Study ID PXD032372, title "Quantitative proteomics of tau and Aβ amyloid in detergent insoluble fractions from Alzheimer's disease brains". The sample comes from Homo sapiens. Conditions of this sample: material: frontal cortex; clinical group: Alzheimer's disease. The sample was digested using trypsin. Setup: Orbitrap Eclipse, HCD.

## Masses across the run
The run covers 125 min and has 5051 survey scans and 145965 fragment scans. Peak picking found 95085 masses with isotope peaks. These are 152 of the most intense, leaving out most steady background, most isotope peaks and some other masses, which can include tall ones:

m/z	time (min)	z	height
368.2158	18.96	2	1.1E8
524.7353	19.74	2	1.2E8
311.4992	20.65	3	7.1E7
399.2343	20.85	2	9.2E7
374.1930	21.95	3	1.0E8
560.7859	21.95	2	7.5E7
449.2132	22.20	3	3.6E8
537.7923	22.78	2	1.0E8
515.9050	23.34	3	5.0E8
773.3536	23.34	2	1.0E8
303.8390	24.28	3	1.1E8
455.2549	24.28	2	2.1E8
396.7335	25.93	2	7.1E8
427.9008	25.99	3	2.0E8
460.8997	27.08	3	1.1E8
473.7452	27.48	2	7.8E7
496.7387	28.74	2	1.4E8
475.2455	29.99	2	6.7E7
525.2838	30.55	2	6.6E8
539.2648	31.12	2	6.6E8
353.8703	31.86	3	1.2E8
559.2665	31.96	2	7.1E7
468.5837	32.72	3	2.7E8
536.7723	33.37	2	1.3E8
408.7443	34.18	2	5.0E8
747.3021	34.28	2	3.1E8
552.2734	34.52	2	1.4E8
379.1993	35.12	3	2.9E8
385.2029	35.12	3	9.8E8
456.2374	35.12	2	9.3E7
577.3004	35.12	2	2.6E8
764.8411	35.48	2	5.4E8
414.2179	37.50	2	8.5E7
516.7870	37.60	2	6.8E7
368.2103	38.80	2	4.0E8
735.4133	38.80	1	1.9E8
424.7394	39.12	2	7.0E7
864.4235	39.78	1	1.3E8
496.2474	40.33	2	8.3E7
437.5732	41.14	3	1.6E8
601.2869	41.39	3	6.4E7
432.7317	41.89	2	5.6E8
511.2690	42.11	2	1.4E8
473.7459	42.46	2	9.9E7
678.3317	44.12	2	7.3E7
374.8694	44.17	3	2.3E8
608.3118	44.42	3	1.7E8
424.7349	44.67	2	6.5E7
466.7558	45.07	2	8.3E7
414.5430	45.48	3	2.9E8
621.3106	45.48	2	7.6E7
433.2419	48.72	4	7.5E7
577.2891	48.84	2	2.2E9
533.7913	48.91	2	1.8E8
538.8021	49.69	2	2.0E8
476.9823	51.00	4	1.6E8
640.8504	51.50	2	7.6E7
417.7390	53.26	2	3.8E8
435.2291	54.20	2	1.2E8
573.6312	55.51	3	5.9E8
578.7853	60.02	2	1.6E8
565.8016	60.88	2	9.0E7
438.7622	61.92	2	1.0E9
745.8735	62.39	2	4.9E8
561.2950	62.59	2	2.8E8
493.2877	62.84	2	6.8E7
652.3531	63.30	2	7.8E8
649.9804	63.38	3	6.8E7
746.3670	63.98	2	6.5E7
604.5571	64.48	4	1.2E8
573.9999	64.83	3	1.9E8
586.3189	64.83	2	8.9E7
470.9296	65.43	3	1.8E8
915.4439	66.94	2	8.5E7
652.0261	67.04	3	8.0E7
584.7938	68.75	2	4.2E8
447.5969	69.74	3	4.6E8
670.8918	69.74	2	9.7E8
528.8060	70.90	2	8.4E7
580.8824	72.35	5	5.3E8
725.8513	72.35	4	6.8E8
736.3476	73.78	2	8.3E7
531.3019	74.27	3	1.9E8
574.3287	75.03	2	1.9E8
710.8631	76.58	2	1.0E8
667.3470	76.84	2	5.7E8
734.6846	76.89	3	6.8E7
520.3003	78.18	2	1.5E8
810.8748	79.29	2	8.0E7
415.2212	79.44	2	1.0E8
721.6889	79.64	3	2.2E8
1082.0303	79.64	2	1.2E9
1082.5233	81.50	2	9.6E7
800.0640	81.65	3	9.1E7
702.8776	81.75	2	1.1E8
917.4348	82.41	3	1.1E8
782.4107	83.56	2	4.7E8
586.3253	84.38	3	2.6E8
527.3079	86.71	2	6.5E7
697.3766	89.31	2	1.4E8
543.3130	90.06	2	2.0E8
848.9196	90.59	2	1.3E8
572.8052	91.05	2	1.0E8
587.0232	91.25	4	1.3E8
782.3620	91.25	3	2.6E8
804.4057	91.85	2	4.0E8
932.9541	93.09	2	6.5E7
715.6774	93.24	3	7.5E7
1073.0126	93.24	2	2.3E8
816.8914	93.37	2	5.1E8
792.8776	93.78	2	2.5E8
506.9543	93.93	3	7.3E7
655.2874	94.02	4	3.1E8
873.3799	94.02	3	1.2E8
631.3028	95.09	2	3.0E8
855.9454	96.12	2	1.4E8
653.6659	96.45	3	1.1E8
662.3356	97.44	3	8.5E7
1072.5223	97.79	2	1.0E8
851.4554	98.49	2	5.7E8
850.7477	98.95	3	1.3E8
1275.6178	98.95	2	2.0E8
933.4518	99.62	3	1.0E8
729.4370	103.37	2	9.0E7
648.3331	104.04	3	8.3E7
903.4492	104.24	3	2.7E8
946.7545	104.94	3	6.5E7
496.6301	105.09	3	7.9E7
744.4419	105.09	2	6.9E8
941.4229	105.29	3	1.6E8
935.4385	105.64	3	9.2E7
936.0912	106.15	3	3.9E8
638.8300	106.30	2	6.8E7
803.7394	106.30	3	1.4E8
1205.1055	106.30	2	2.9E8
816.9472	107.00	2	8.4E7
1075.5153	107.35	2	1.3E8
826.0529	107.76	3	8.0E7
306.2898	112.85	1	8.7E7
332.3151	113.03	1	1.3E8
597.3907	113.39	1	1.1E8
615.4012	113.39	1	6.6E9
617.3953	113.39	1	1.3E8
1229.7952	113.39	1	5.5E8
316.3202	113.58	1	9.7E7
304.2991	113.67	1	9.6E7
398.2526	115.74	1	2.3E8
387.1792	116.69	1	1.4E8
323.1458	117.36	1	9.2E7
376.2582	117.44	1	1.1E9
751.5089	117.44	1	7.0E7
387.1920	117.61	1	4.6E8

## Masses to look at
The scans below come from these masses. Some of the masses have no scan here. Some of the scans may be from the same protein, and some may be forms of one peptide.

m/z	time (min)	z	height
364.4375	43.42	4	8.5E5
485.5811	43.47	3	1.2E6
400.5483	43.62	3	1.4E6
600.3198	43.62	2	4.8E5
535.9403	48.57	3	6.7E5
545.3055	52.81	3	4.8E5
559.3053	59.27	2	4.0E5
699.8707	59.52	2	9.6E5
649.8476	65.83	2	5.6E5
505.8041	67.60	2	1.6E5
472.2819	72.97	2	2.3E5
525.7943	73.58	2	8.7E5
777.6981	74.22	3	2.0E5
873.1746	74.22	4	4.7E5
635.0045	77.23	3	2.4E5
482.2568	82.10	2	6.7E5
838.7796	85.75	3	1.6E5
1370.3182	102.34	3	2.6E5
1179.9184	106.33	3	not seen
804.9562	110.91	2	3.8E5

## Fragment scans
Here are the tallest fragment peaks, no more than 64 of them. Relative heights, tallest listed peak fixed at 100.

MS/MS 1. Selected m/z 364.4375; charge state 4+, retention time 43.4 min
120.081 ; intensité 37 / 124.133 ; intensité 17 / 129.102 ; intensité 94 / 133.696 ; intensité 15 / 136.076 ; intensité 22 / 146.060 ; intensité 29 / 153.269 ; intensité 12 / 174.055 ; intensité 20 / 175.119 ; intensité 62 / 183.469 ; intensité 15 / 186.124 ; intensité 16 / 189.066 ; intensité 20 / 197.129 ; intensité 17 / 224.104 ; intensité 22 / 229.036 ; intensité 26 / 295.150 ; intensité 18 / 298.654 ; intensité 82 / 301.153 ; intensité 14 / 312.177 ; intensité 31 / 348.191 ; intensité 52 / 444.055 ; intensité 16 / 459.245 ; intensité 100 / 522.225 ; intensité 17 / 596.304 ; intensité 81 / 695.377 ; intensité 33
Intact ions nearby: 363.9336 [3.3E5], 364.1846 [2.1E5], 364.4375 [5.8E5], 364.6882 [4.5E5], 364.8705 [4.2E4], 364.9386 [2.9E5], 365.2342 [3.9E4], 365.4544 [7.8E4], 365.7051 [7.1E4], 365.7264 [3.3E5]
Potential peptides:
1) KKLVDDC(cam)HHFR, fairly confident, 85%
Ions assigned: imm(F) at 120.081, b2++ at 129.102, y1 at 175.119, y4++ at 298.654, y3 at 459.245, y4 at 596.304

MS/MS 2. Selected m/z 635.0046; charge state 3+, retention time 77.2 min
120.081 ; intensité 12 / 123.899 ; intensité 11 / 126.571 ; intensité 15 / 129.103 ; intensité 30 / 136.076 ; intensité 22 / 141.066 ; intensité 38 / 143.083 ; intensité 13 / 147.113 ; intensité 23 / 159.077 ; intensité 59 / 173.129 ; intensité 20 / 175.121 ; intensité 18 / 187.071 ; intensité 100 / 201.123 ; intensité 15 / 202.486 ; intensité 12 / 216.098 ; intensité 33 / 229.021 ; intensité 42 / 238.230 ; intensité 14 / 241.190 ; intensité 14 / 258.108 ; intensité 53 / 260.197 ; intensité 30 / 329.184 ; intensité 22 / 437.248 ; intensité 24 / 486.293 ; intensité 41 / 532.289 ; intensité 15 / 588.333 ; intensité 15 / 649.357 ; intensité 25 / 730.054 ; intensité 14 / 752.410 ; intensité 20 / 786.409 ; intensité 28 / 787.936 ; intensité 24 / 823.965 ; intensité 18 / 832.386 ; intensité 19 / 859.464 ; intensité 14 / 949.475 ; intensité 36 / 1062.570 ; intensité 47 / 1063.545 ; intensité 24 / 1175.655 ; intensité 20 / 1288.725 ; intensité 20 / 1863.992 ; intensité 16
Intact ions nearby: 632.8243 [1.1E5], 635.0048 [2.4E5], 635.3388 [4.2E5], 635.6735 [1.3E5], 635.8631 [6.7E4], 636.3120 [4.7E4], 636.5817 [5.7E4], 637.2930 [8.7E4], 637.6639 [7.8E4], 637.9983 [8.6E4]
Potential peptides:
1) GEAAASQLILYHYPELK, confident, 99%
Ions assigned: y1-H2O at 129.103, imm(Y) at 136.076, AA internal at 143.083, y1 at 147.113, a2 at 159.077, b2 at 187.071, SQ internal at 216.098, b3 at 258.108, y2 at 260.197, SQL internal at 329.184, y4 at 486.293, y9++ at 588.333, y5 at 649.357, y12++ at 752.410, y6 at 786.409, y13++ at 787.936, y7 at 949.475, y8 at 1062.570, y9 at 1175.655, y10 at 1288.725

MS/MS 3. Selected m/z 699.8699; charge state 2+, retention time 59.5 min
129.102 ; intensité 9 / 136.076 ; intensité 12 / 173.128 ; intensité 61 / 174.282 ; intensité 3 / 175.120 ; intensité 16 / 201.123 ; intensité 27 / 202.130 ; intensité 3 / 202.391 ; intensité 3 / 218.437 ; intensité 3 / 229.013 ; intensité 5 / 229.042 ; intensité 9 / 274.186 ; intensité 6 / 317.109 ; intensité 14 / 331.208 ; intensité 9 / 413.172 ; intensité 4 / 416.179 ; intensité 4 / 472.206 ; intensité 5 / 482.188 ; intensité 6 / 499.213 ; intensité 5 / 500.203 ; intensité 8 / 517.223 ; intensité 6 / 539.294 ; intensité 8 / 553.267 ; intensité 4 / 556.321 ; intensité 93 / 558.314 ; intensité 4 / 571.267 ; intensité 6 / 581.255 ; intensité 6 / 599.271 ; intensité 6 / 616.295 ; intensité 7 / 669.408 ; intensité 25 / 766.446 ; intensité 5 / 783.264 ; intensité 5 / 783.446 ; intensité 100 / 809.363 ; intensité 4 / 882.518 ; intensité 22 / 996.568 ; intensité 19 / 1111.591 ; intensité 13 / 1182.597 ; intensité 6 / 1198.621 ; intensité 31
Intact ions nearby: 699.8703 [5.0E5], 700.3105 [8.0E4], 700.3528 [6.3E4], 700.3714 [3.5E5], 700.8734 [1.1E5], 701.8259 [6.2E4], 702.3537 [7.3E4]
Potential peptides:
1) SLSDNVNLPQGVR, confident, 99%
Ions assigned: a2 at 173.128, y1 at 175.120, b2 at 201.123, y2 at 274.186, SDN internal at 317.109, y3 at 331.208, SDNV internal at 416.179, b5-H2O at 499.213, b5-NH3 at 500.203, b5 at 517.223, y5-NH3 at 539.294, y5 at 556.321, b6-NH3 at 599.271, b6 at 616.295, y6 at 669.408, y7 at 783.446, y8 at 882.518, y9 at 996.568, y10 at 1111.591, y11 at 1198.621

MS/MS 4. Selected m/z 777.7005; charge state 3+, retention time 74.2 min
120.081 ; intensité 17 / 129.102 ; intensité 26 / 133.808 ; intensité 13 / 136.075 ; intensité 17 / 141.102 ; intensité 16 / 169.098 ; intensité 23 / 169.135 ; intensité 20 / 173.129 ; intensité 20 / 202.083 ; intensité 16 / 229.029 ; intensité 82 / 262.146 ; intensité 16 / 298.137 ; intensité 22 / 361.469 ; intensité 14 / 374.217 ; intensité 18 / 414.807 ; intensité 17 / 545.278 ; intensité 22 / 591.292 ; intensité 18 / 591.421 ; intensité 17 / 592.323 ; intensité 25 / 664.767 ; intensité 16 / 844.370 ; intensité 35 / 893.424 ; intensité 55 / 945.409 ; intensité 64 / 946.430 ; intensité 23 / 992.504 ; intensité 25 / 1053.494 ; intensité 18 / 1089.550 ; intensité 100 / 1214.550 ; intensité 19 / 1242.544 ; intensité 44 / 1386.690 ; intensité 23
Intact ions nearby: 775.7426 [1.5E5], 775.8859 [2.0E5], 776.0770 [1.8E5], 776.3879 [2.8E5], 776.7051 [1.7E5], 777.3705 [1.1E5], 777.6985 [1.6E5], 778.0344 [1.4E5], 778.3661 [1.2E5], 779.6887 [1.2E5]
Potential peptides:
1) ERTPC(cam)AETPAEPVDWAFAQR, fairly confident, 90%
Ions assigned: imm(F) at 120.081, PA-CO internal at 141.102, PA internal at 169.098, y3 at 374.217, y9++ at 545.278, y5 at 592.323, b7 at 844.370, y7 at 893.424, b8 at 945.409, y8 at 992.504, y9 at 1089.550, a11 at 1214.550, b11 at 1242.544, y12 at 1386.690

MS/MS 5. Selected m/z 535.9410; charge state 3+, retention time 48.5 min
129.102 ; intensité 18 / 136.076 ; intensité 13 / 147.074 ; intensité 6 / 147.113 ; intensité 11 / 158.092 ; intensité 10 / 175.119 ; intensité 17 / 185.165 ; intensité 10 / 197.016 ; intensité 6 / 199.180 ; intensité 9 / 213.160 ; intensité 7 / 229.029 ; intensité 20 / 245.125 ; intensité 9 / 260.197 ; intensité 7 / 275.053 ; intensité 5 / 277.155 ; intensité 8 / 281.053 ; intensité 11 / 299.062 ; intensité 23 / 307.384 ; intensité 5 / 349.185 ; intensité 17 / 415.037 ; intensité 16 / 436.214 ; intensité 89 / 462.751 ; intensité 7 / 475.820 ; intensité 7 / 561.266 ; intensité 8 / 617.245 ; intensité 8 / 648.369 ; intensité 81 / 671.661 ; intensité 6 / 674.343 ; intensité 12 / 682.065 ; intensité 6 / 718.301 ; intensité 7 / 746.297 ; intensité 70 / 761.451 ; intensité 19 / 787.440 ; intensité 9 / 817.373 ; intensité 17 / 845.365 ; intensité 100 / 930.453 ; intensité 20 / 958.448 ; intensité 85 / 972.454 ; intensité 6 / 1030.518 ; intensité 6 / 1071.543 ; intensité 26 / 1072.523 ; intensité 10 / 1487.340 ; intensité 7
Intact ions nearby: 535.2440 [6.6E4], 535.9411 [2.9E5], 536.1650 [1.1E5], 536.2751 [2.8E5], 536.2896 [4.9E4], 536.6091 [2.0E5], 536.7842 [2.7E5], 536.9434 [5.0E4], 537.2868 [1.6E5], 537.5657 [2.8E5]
Potential peptides:
1) SEREDEVLLVSSSR, confident, 99%
Ions assigned: y1-NH3 at 158.092, y1 at 175.119, VL-CO internal at 185.165, VL internal at 213.160, y2-NH3 at 245.125, y3 at 349.185, y4 at 436.214, y6 at 648.369, a6 at 718.301, b6 at 746.297, y7 at 761.451, a7 at 817.373, b7 at 845.365, a8 at 930.453, b8 at 958.448, b9 at 1071.543

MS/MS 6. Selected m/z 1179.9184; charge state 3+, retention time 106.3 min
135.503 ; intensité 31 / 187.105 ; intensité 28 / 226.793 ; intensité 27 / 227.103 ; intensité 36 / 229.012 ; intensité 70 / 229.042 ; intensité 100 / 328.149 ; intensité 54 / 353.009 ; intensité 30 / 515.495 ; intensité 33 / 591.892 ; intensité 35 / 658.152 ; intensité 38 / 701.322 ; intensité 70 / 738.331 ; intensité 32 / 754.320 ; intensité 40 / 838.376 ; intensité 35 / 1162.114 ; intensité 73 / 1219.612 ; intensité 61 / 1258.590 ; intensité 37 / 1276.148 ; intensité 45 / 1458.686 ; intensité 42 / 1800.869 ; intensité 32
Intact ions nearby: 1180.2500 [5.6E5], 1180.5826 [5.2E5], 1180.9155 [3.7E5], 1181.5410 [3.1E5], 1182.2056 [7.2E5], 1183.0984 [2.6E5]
Potential peptides:
1) NTPETDESLIDPNILSLNILSSGYIHPAQDDR, tentative, 60%
Ions assigned: TPE internal at 328.149, y6 at 701.322, y7 at 838.376, y21++ at 1162.114, y22++ at 1219.612, y11 at 1258.590, y23++ at 1276.148, y13 at 1458.686

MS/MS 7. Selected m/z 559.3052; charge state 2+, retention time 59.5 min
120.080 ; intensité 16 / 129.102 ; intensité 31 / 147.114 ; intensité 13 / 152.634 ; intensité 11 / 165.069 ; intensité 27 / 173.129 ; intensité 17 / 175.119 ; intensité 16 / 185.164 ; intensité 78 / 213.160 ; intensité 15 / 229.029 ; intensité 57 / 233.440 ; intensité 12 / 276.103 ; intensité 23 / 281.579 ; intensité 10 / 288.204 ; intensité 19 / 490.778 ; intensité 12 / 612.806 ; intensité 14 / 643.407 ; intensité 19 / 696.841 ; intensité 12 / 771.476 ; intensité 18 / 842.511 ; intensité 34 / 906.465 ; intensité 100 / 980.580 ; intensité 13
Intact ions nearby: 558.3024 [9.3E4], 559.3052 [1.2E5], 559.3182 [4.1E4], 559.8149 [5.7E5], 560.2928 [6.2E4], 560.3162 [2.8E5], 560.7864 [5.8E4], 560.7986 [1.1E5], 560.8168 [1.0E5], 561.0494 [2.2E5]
Potential peptides:
1) M(ox)QAQLLELR, confident, 99%
Ions assigned: y1 at 175.119, b2 at 276.103, y2 at 288.204, y6 at 771.476, y7 at 842.511

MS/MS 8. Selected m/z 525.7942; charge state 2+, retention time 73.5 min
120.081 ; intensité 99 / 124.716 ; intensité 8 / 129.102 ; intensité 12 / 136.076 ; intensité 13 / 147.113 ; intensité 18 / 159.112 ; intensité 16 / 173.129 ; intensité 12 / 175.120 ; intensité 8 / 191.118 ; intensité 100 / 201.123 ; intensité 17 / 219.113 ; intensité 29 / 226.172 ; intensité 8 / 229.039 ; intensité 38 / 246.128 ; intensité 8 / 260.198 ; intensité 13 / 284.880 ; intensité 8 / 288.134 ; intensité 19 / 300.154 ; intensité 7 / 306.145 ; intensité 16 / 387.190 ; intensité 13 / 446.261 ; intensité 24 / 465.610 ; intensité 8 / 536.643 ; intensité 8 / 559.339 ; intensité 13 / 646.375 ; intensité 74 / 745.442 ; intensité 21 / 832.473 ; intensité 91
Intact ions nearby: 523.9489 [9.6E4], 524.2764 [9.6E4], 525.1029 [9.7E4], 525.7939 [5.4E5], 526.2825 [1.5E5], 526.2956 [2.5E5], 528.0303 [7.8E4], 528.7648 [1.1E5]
Potential peptides:
1) AFSVSLGELK, confident, 99%
Ions assigned: imm(F) at 120.081, y1-H2O at 129.102, y1 at 147.113, SL-CO internal at 173.129, a2 at 191.118, SL internal at 201.123, b2 at 219.113, y2 at 260.198, b3-H2O at 288.134, LGE internal at 300.154, b3 at 306.145, SLGE internal at 387.190, y4 at 446.261, y5 at 559.339, y6 at 646.375, y7 at 745.442, y8 at 832.473

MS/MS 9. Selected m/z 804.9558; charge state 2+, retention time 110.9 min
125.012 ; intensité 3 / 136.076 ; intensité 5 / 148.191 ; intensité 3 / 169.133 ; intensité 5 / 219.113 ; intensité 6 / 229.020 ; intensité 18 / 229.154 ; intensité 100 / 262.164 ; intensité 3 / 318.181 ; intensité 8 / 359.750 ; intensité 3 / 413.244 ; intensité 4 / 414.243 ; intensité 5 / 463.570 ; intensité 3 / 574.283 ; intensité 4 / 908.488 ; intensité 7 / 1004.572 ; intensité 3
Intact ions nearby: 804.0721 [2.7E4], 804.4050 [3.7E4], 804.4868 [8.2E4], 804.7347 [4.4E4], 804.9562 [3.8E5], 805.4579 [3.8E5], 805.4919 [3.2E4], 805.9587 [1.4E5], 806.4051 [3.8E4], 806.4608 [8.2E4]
Potential peptides:
1) AFVYLSNLLYPVPL, leaning, 80%
Ions assigned: imm(Y) at 136.076, b2 at 219.113, y2 at 229.154, b3 at 318.181, b8 at 908.488

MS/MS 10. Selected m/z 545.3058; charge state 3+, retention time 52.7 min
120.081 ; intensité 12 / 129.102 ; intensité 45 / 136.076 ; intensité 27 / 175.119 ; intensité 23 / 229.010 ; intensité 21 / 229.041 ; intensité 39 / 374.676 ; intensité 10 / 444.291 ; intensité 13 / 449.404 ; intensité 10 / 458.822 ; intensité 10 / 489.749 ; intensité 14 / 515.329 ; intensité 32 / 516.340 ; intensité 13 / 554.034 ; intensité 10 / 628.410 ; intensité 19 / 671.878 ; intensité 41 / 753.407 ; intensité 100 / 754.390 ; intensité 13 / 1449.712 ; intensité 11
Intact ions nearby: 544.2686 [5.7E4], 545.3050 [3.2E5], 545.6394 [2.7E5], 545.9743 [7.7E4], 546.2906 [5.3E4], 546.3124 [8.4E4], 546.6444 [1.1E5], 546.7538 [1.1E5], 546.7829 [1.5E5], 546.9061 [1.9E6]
Potential peptides:
1) KYQDRDSLIAGVIR, fairly confident, 90%
Ions assigned: imm(Y) at 136.076, y1 at 175.119, y4 at 444.291, y5 at 515.329, y6 at 628.410, y12++ at 671.878, y13++ at 753.407

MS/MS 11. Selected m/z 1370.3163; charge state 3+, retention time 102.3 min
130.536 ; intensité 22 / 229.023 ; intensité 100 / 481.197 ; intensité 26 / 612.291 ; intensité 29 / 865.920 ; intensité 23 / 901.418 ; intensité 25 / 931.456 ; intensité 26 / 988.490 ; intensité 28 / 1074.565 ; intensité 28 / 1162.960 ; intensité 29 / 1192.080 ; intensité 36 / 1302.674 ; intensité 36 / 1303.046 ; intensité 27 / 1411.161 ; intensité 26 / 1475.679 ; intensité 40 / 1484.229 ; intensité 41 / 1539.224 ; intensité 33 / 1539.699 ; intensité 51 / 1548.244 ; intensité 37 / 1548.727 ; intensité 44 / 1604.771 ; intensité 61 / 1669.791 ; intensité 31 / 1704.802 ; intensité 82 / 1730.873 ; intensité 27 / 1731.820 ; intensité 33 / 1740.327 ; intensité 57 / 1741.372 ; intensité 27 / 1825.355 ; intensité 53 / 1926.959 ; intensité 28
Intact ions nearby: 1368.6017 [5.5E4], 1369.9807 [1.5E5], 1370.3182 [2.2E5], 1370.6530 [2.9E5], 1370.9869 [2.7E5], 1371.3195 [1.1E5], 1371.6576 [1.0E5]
Potential peptides:
1) EQTTGLAAELQ(deam)QQQAEYEDLMGQKDDLNSQLQESLR, doubtful, 20%
2) EQTTGLAAELQQ(deam)QQAEYEDLMGQKDDLNSQLQESLR, doubtful, 15%
3) EQTTGLAAELQQQ(deam)QAEYEDLMGQKDDLNSQLQESLR, doubtful, 15%
4) EQTTGLAAELQQQQ(deam)AEYEDLMGQKDDLNSQLQESLR, doubtful, 15%
Too few site-determining ions to place the modification firmly.
Ions assigned (first sequence): b6-H2O at 612.291, y15++ at 865.920, b9 at 901.418, y16++ at 931.456, y9 at 1074.565, y11 at 1302.674, y24-NH3++ at 1411.161, y26-H2O++ at 1539.224, y26-NH3++ at 1539.699, y26++ at 1548.244, y27++ at 1604.771, y29++ at 1704.802, y15 at 1730.873, y30-NH3++ at 1731.820, y30++ at 1740.327, y32++ at 1825.355

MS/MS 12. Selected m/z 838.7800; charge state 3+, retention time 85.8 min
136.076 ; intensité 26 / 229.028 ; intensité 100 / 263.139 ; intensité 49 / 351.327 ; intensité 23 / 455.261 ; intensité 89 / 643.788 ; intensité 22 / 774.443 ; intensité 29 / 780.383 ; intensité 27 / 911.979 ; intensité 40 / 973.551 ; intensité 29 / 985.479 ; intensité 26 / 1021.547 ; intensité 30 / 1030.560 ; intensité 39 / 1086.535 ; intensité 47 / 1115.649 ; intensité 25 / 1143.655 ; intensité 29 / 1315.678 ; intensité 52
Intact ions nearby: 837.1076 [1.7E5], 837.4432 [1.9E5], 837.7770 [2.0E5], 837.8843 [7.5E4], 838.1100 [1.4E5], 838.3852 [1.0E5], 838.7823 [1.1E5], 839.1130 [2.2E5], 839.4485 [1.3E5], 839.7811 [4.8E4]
Potential peptides:
1) LRDLLYAQGLGDITDTNTVPGGPK, fairly confident, 90%
Ions assigned: imm(Y) at 136.076, y5 at 455.261, b6 at 774.443, b8 at 973.551, y10 at 985.479, b19-H2O++ at 1021.547, b9 at 1030.560, y11 at 1086.535, a10 at 1115.649, b10 at 1143.655, b12 at 1315.678

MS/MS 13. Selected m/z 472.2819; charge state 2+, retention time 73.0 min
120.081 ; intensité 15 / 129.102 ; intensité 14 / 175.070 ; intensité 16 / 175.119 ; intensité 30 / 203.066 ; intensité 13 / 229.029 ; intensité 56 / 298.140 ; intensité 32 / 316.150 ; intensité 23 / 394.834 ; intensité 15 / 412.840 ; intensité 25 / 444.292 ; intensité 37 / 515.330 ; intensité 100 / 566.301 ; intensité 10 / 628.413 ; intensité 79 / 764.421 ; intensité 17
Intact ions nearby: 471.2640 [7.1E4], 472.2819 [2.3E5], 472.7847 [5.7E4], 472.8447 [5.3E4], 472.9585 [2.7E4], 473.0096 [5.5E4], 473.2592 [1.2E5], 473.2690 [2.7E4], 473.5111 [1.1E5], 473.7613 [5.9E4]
Against scan 10, this peptide measures about 690.35 Da lighter. Shared peaks include scan 10's y1, y4, y5 and y6.
Potential peptides:
1) DSLIAGVIR, confident, 99%
Ions assigned: a2 at 175.070, y1 at 175.119, b2 at 203.066, b3-H2O at 298.140, b3 at 316.150, y4 at 444.292, y5 at 515.330, y6 at 628.413

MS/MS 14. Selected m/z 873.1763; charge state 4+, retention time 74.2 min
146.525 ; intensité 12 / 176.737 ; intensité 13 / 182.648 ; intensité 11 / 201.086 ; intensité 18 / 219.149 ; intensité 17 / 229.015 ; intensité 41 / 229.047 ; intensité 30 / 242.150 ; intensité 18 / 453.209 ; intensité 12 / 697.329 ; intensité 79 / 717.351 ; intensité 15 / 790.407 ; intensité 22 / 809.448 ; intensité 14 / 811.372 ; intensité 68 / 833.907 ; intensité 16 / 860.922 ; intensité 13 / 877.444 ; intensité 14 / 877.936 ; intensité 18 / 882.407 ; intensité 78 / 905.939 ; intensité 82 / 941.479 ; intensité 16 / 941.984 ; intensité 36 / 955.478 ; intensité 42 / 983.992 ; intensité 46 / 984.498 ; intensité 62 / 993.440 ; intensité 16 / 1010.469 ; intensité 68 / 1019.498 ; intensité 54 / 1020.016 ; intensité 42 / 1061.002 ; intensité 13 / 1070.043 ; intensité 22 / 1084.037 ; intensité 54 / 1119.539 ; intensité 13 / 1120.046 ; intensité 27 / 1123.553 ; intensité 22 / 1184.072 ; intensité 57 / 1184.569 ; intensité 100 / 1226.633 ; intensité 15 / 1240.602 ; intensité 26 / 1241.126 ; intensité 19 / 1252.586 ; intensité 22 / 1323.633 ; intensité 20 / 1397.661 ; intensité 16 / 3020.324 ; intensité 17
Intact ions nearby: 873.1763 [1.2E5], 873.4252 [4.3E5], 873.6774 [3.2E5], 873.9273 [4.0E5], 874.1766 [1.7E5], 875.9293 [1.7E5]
Potential peptides:
1) VFPVRPGSGRPEGGADSSGVGAEAELQANPFYDR, fairly confident, 90%
Ions assigned: AE internal at 201.086, a2 at 219.149, LQ internal at 242.150, y3 at 453.209, y5 at 697.329, b16++ at 790.407, y6 at 811.372, b17++ at 833.907, b18++ at 877.444, y7 at 882.407, b19++ at 905.939, b20++ at 955.478, b21++ at 983.992, b21++ iso1 at 984.498, y8-NH3 at 993.440, y8 at 1010.469, b22++ at 1019.498, b23++ at 1084.037, b24++ at 1119.539, b24++ iso1 at 1120.046, y9 at 1123.553, b25++ at 1184.072, b25++ iso1 at 1184.569, b26++ at 1240.602, y10 at 1252.586, y11 at 1323.633, y28++ at 1397.661

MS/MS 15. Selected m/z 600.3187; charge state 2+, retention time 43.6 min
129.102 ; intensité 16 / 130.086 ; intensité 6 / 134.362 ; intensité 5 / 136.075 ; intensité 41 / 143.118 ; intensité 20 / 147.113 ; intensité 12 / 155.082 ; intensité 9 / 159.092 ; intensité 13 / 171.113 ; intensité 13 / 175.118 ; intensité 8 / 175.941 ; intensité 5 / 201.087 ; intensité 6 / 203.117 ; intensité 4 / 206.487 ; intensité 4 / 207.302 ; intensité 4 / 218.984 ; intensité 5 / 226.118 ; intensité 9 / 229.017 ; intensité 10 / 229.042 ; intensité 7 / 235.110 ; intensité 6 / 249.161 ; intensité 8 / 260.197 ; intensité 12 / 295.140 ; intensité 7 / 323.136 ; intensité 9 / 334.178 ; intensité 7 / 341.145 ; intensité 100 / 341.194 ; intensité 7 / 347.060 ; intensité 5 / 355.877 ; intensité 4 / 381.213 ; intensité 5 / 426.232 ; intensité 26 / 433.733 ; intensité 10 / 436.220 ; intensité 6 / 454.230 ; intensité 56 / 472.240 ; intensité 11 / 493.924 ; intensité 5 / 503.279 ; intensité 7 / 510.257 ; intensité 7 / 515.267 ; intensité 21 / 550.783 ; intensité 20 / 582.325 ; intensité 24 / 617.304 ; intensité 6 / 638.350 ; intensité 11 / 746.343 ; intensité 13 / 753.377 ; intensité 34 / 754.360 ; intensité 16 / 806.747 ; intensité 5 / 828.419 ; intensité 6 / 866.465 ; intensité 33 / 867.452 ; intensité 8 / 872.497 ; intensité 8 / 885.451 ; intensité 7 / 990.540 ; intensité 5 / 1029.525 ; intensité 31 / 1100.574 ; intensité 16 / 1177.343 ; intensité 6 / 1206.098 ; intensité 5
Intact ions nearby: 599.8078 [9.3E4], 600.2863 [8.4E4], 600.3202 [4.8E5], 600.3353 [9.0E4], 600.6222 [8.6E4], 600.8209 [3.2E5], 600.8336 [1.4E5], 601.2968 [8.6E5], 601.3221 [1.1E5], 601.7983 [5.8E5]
Potential peptides:
1) VAYLDKEFSK, confident, 99%
Ions assigned: y1-H2O at 129.102, y1-NH3 at 130.086, imm(Y) at 136.075, a2 at 143.118, y1 at 147.113, b2 at 171.113, b3 at 334.178, y3 at 381.213, y7++ at 433.733, y4 at 510.257, y8++ at 515.267, y9++ at 550.783, y5 at 638.350, y6 at 753.377, y7 at 866.465, y8 at 1029.525, y9 at 1100.574

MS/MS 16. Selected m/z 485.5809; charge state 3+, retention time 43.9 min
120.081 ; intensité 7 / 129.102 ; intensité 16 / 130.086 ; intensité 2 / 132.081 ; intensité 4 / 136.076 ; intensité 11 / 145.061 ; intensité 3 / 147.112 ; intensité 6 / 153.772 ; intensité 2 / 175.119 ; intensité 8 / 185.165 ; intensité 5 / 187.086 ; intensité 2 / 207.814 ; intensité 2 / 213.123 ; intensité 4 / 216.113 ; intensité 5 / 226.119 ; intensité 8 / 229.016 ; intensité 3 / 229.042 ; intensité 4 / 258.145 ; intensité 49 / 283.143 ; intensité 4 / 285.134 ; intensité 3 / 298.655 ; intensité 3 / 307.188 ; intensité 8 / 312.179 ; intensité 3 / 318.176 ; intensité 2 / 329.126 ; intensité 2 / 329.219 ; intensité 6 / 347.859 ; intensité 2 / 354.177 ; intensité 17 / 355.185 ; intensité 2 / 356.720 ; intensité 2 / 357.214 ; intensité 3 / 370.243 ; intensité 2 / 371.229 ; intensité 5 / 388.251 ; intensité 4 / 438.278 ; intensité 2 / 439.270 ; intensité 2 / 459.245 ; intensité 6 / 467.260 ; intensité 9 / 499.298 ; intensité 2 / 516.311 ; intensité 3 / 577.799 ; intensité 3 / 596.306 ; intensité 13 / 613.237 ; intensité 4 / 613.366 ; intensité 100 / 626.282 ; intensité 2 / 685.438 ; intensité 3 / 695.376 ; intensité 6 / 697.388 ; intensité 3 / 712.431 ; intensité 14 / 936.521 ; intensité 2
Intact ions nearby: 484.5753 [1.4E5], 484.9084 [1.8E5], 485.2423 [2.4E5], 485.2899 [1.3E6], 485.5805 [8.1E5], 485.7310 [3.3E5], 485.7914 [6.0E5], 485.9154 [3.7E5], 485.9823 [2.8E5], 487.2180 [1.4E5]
Same neutral mass as scan 1, at another charge. Shared peaks include scan 1's b2++, y1, y3, y4 and y4++.
Potential peptides:
1) KKLVDDC(cam)HHFR, fairly confident, 90%
Ions assigned: imm(F) at 120.081, b2++ at 129.102, y1 at 175.119, y4++ at 298.655, y3 at 459.245, y4 at 596.306

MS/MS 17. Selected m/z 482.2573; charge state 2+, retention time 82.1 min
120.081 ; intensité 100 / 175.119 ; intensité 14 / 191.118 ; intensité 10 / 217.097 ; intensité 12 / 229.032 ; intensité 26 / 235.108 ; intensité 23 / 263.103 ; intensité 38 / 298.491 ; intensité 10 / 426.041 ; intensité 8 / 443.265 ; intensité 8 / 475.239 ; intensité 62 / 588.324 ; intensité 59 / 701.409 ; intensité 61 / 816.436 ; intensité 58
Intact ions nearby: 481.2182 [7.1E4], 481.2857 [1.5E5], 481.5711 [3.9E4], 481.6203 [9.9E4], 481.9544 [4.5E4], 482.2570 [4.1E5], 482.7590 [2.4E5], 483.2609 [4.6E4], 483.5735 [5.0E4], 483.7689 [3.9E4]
Potential peptides:
1) FDLIWNR, confident, 99%
Ions assigned: imm(F) at 120.081, y1 at 175.119, a2 at 235.108, b2 at 263.103, y3 at 475.239, y4 at 588.324, y5 at 701.409, y6 at 816.436

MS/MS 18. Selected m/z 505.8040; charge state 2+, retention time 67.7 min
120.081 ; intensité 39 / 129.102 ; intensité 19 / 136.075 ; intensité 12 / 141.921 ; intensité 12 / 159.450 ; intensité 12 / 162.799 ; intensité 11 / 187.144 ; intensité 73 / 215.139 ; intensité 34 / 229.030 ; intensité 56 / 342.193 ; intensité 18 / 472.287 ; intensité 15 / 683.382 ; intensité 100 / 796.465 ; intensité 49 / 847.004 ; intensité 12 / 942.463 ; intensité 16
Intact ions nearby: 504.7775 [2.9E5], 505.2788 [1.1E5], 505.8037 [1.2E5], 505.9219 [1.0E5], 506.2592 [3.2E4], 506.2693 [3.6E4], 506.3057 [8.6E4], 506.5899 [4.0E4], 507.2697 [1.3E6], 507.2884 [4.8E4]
Potential peptides:
1) TILPNPLSR, fairly confident, 90%
Ions assigned: a2 at 187.144, b2 at 215.139, y6++ at 342.193, y4 at 472.287, y6 at 683.382, y7 at 796.465

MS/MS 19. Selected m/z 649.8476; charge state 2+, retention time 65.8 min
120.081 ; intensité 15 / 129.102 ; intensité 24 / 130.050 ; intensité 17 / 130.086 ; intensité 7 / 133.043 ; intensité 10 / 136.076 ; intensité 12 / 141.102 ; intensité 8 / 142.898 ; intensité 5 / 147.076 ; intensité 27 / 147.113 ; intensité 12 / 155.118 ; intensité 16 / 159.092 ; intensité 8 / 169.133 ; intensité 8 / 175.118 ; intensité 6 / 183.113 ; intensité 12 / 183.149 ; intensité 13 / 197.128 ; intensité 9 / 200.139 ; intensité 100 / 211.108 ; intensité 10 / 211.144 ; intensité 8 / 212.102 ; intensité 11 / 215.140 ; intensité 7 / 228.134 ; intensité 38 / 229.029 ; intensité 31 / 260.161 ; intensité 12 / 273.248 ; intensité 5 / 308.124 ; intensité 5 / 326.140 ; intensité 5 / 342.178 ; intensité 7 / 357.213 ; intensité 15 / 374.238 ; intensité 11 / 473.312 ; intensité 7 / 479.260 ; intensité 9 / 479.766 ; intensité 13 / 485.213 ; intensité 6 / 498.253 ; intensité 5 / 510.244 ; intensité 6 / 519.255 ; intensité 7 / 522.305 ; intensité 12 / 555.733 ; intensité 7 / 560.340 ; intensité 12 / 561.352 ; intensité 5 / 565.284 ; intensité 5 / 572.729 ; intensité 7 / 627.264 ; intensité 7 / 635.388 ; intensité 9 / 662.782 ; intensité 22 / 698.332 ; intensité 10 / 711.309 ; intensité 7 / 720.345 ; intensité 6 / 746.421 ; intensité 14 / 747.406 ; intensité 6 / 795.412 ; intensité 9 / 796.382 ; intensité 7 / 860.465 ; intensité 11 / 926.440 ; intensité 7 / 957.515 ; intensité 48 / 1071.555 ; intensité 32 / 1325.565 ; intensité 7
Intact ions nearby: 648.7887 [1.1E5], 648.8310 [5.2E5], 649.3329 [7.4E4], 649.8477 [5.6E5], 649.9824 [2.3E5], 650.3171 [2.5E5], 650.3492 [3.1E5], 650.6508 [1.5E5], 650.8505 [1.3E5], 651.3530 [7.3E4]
Potential peptides:
1) NINPNWSVNIK, confident, 99%
Ions assigned: y1-H2O at 129.102, y1-NH3 at 130.086, y1 at 147.113, imm(W) at 159.092, a2 at 200.139, b2-NH3 at 211.108, NP internal at 212.102, b2 at 228.134, b3 at 342.178, y3-NH3 at 357.213, y3 at 374.238, y4 at 473.312, y8++ at 479.260, PNWS internal at 485.213, y5 at 560.340, y6 at 746.421, y7 at 860.465, y8 at 957.515, y9 at 1071.555

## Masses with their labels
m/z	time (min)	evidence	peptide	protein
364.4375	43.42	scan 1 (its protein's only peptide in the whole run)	KKLVDDC(cam)HHFR	DYNC2H1 (rests on one peptide)
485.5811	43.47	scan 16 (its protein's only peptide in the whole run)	KKLVDDC(cam)HHFR	DYNC2H1 (rests on one peptide)
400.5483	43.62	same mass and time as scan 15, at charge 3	VAYLDKEFSK	GRIPAP1
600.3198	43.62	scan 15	VAYLDKEFSK	GRIPAP1
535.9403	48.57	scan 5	SEREDEVLLVSSSR	NUDT11 (or a close relative)
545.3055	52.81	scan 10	KYQDRDSLIAGVIR	TBC1D17
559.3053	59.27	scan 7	M(ox)QAQLLELR	GRIPAP1
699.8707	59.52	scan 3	SLSDNVNLPQGVR	DCLK2
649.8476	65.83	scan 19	NINPNWSVNIK	DCLK2
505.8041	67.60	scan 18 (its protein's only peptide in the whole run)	TILPNPLSR	PTPRR (rests on one peptide)
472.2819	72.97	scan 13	DSLIAGVIR	TBC1D17
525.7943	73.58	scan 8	AFSVSLGELK	TBC1D17
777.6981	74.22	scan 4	ERTPC(cam)AETPAEPVDWAFAQR	KIF1A
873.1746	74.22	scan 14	VFPVRPGSGRPEGGADSSGVGAEAELQANPFYDR	ATPAF1
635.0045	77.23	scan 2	GEAAASQLILYHYPELK	ATPAF1
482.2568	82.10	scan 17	FDLIWNR	ATPAF1
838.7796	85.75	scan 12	LRDLLYAQGLGDITDTNTVPGGPK	a variant or close relative of KIF1A
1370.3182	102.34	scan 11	EQTTGLAAELQ(deam)QQQAEYEDLMGQKDDLNSQLQESLR (only a guess)	GRIPAP1, if the peptide is right
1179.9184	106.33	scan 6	NTPETDESLIDPNILSLNILSSGYIHPAQDDR (uncertain)	KIF1A, if the peptide is right
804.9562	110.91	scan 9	AFVYLSNLLYPVPL (uncertain)	KIF1A (or a close relative), if the peptide is right

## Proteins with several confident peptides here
- Scans 2, 14 and 17: 3 peptides of ATP synthase mitochondrial F1 complex assembly factor 1 (ATPAF1, Q5TC12). These scans cover residues 46-79, 184-190 and 231-247 of its 328 residues.
- Scans 3 and 19: 2 peptides of Serine/threonine-protein kinase DCLK2 (DCLK2, Q8N568). These scans cover residues 109-121 and 160-170 of its 766 residues.
- Scans 4 and 12: 2 peptides of Kinesin-like protein KIF1A (KIF1A, Q12756) or of its close relatives. Scans 6 and 9 may belong here too.
- Scans 7 and 15: 2 peptides of GRIP1-associated protein 1 (GRIPAP1, Q4V328). These scans cover residues 13-21 and 45-54 of its 841 residues. Scan 11 may belong here too.
- Scans 8, 10 and 13: 3 peptides of TBC1 domain family member 17 (TBC1D17, Q9HA65). These scans cover residues 23-36 and 118-127 of its 648 residues.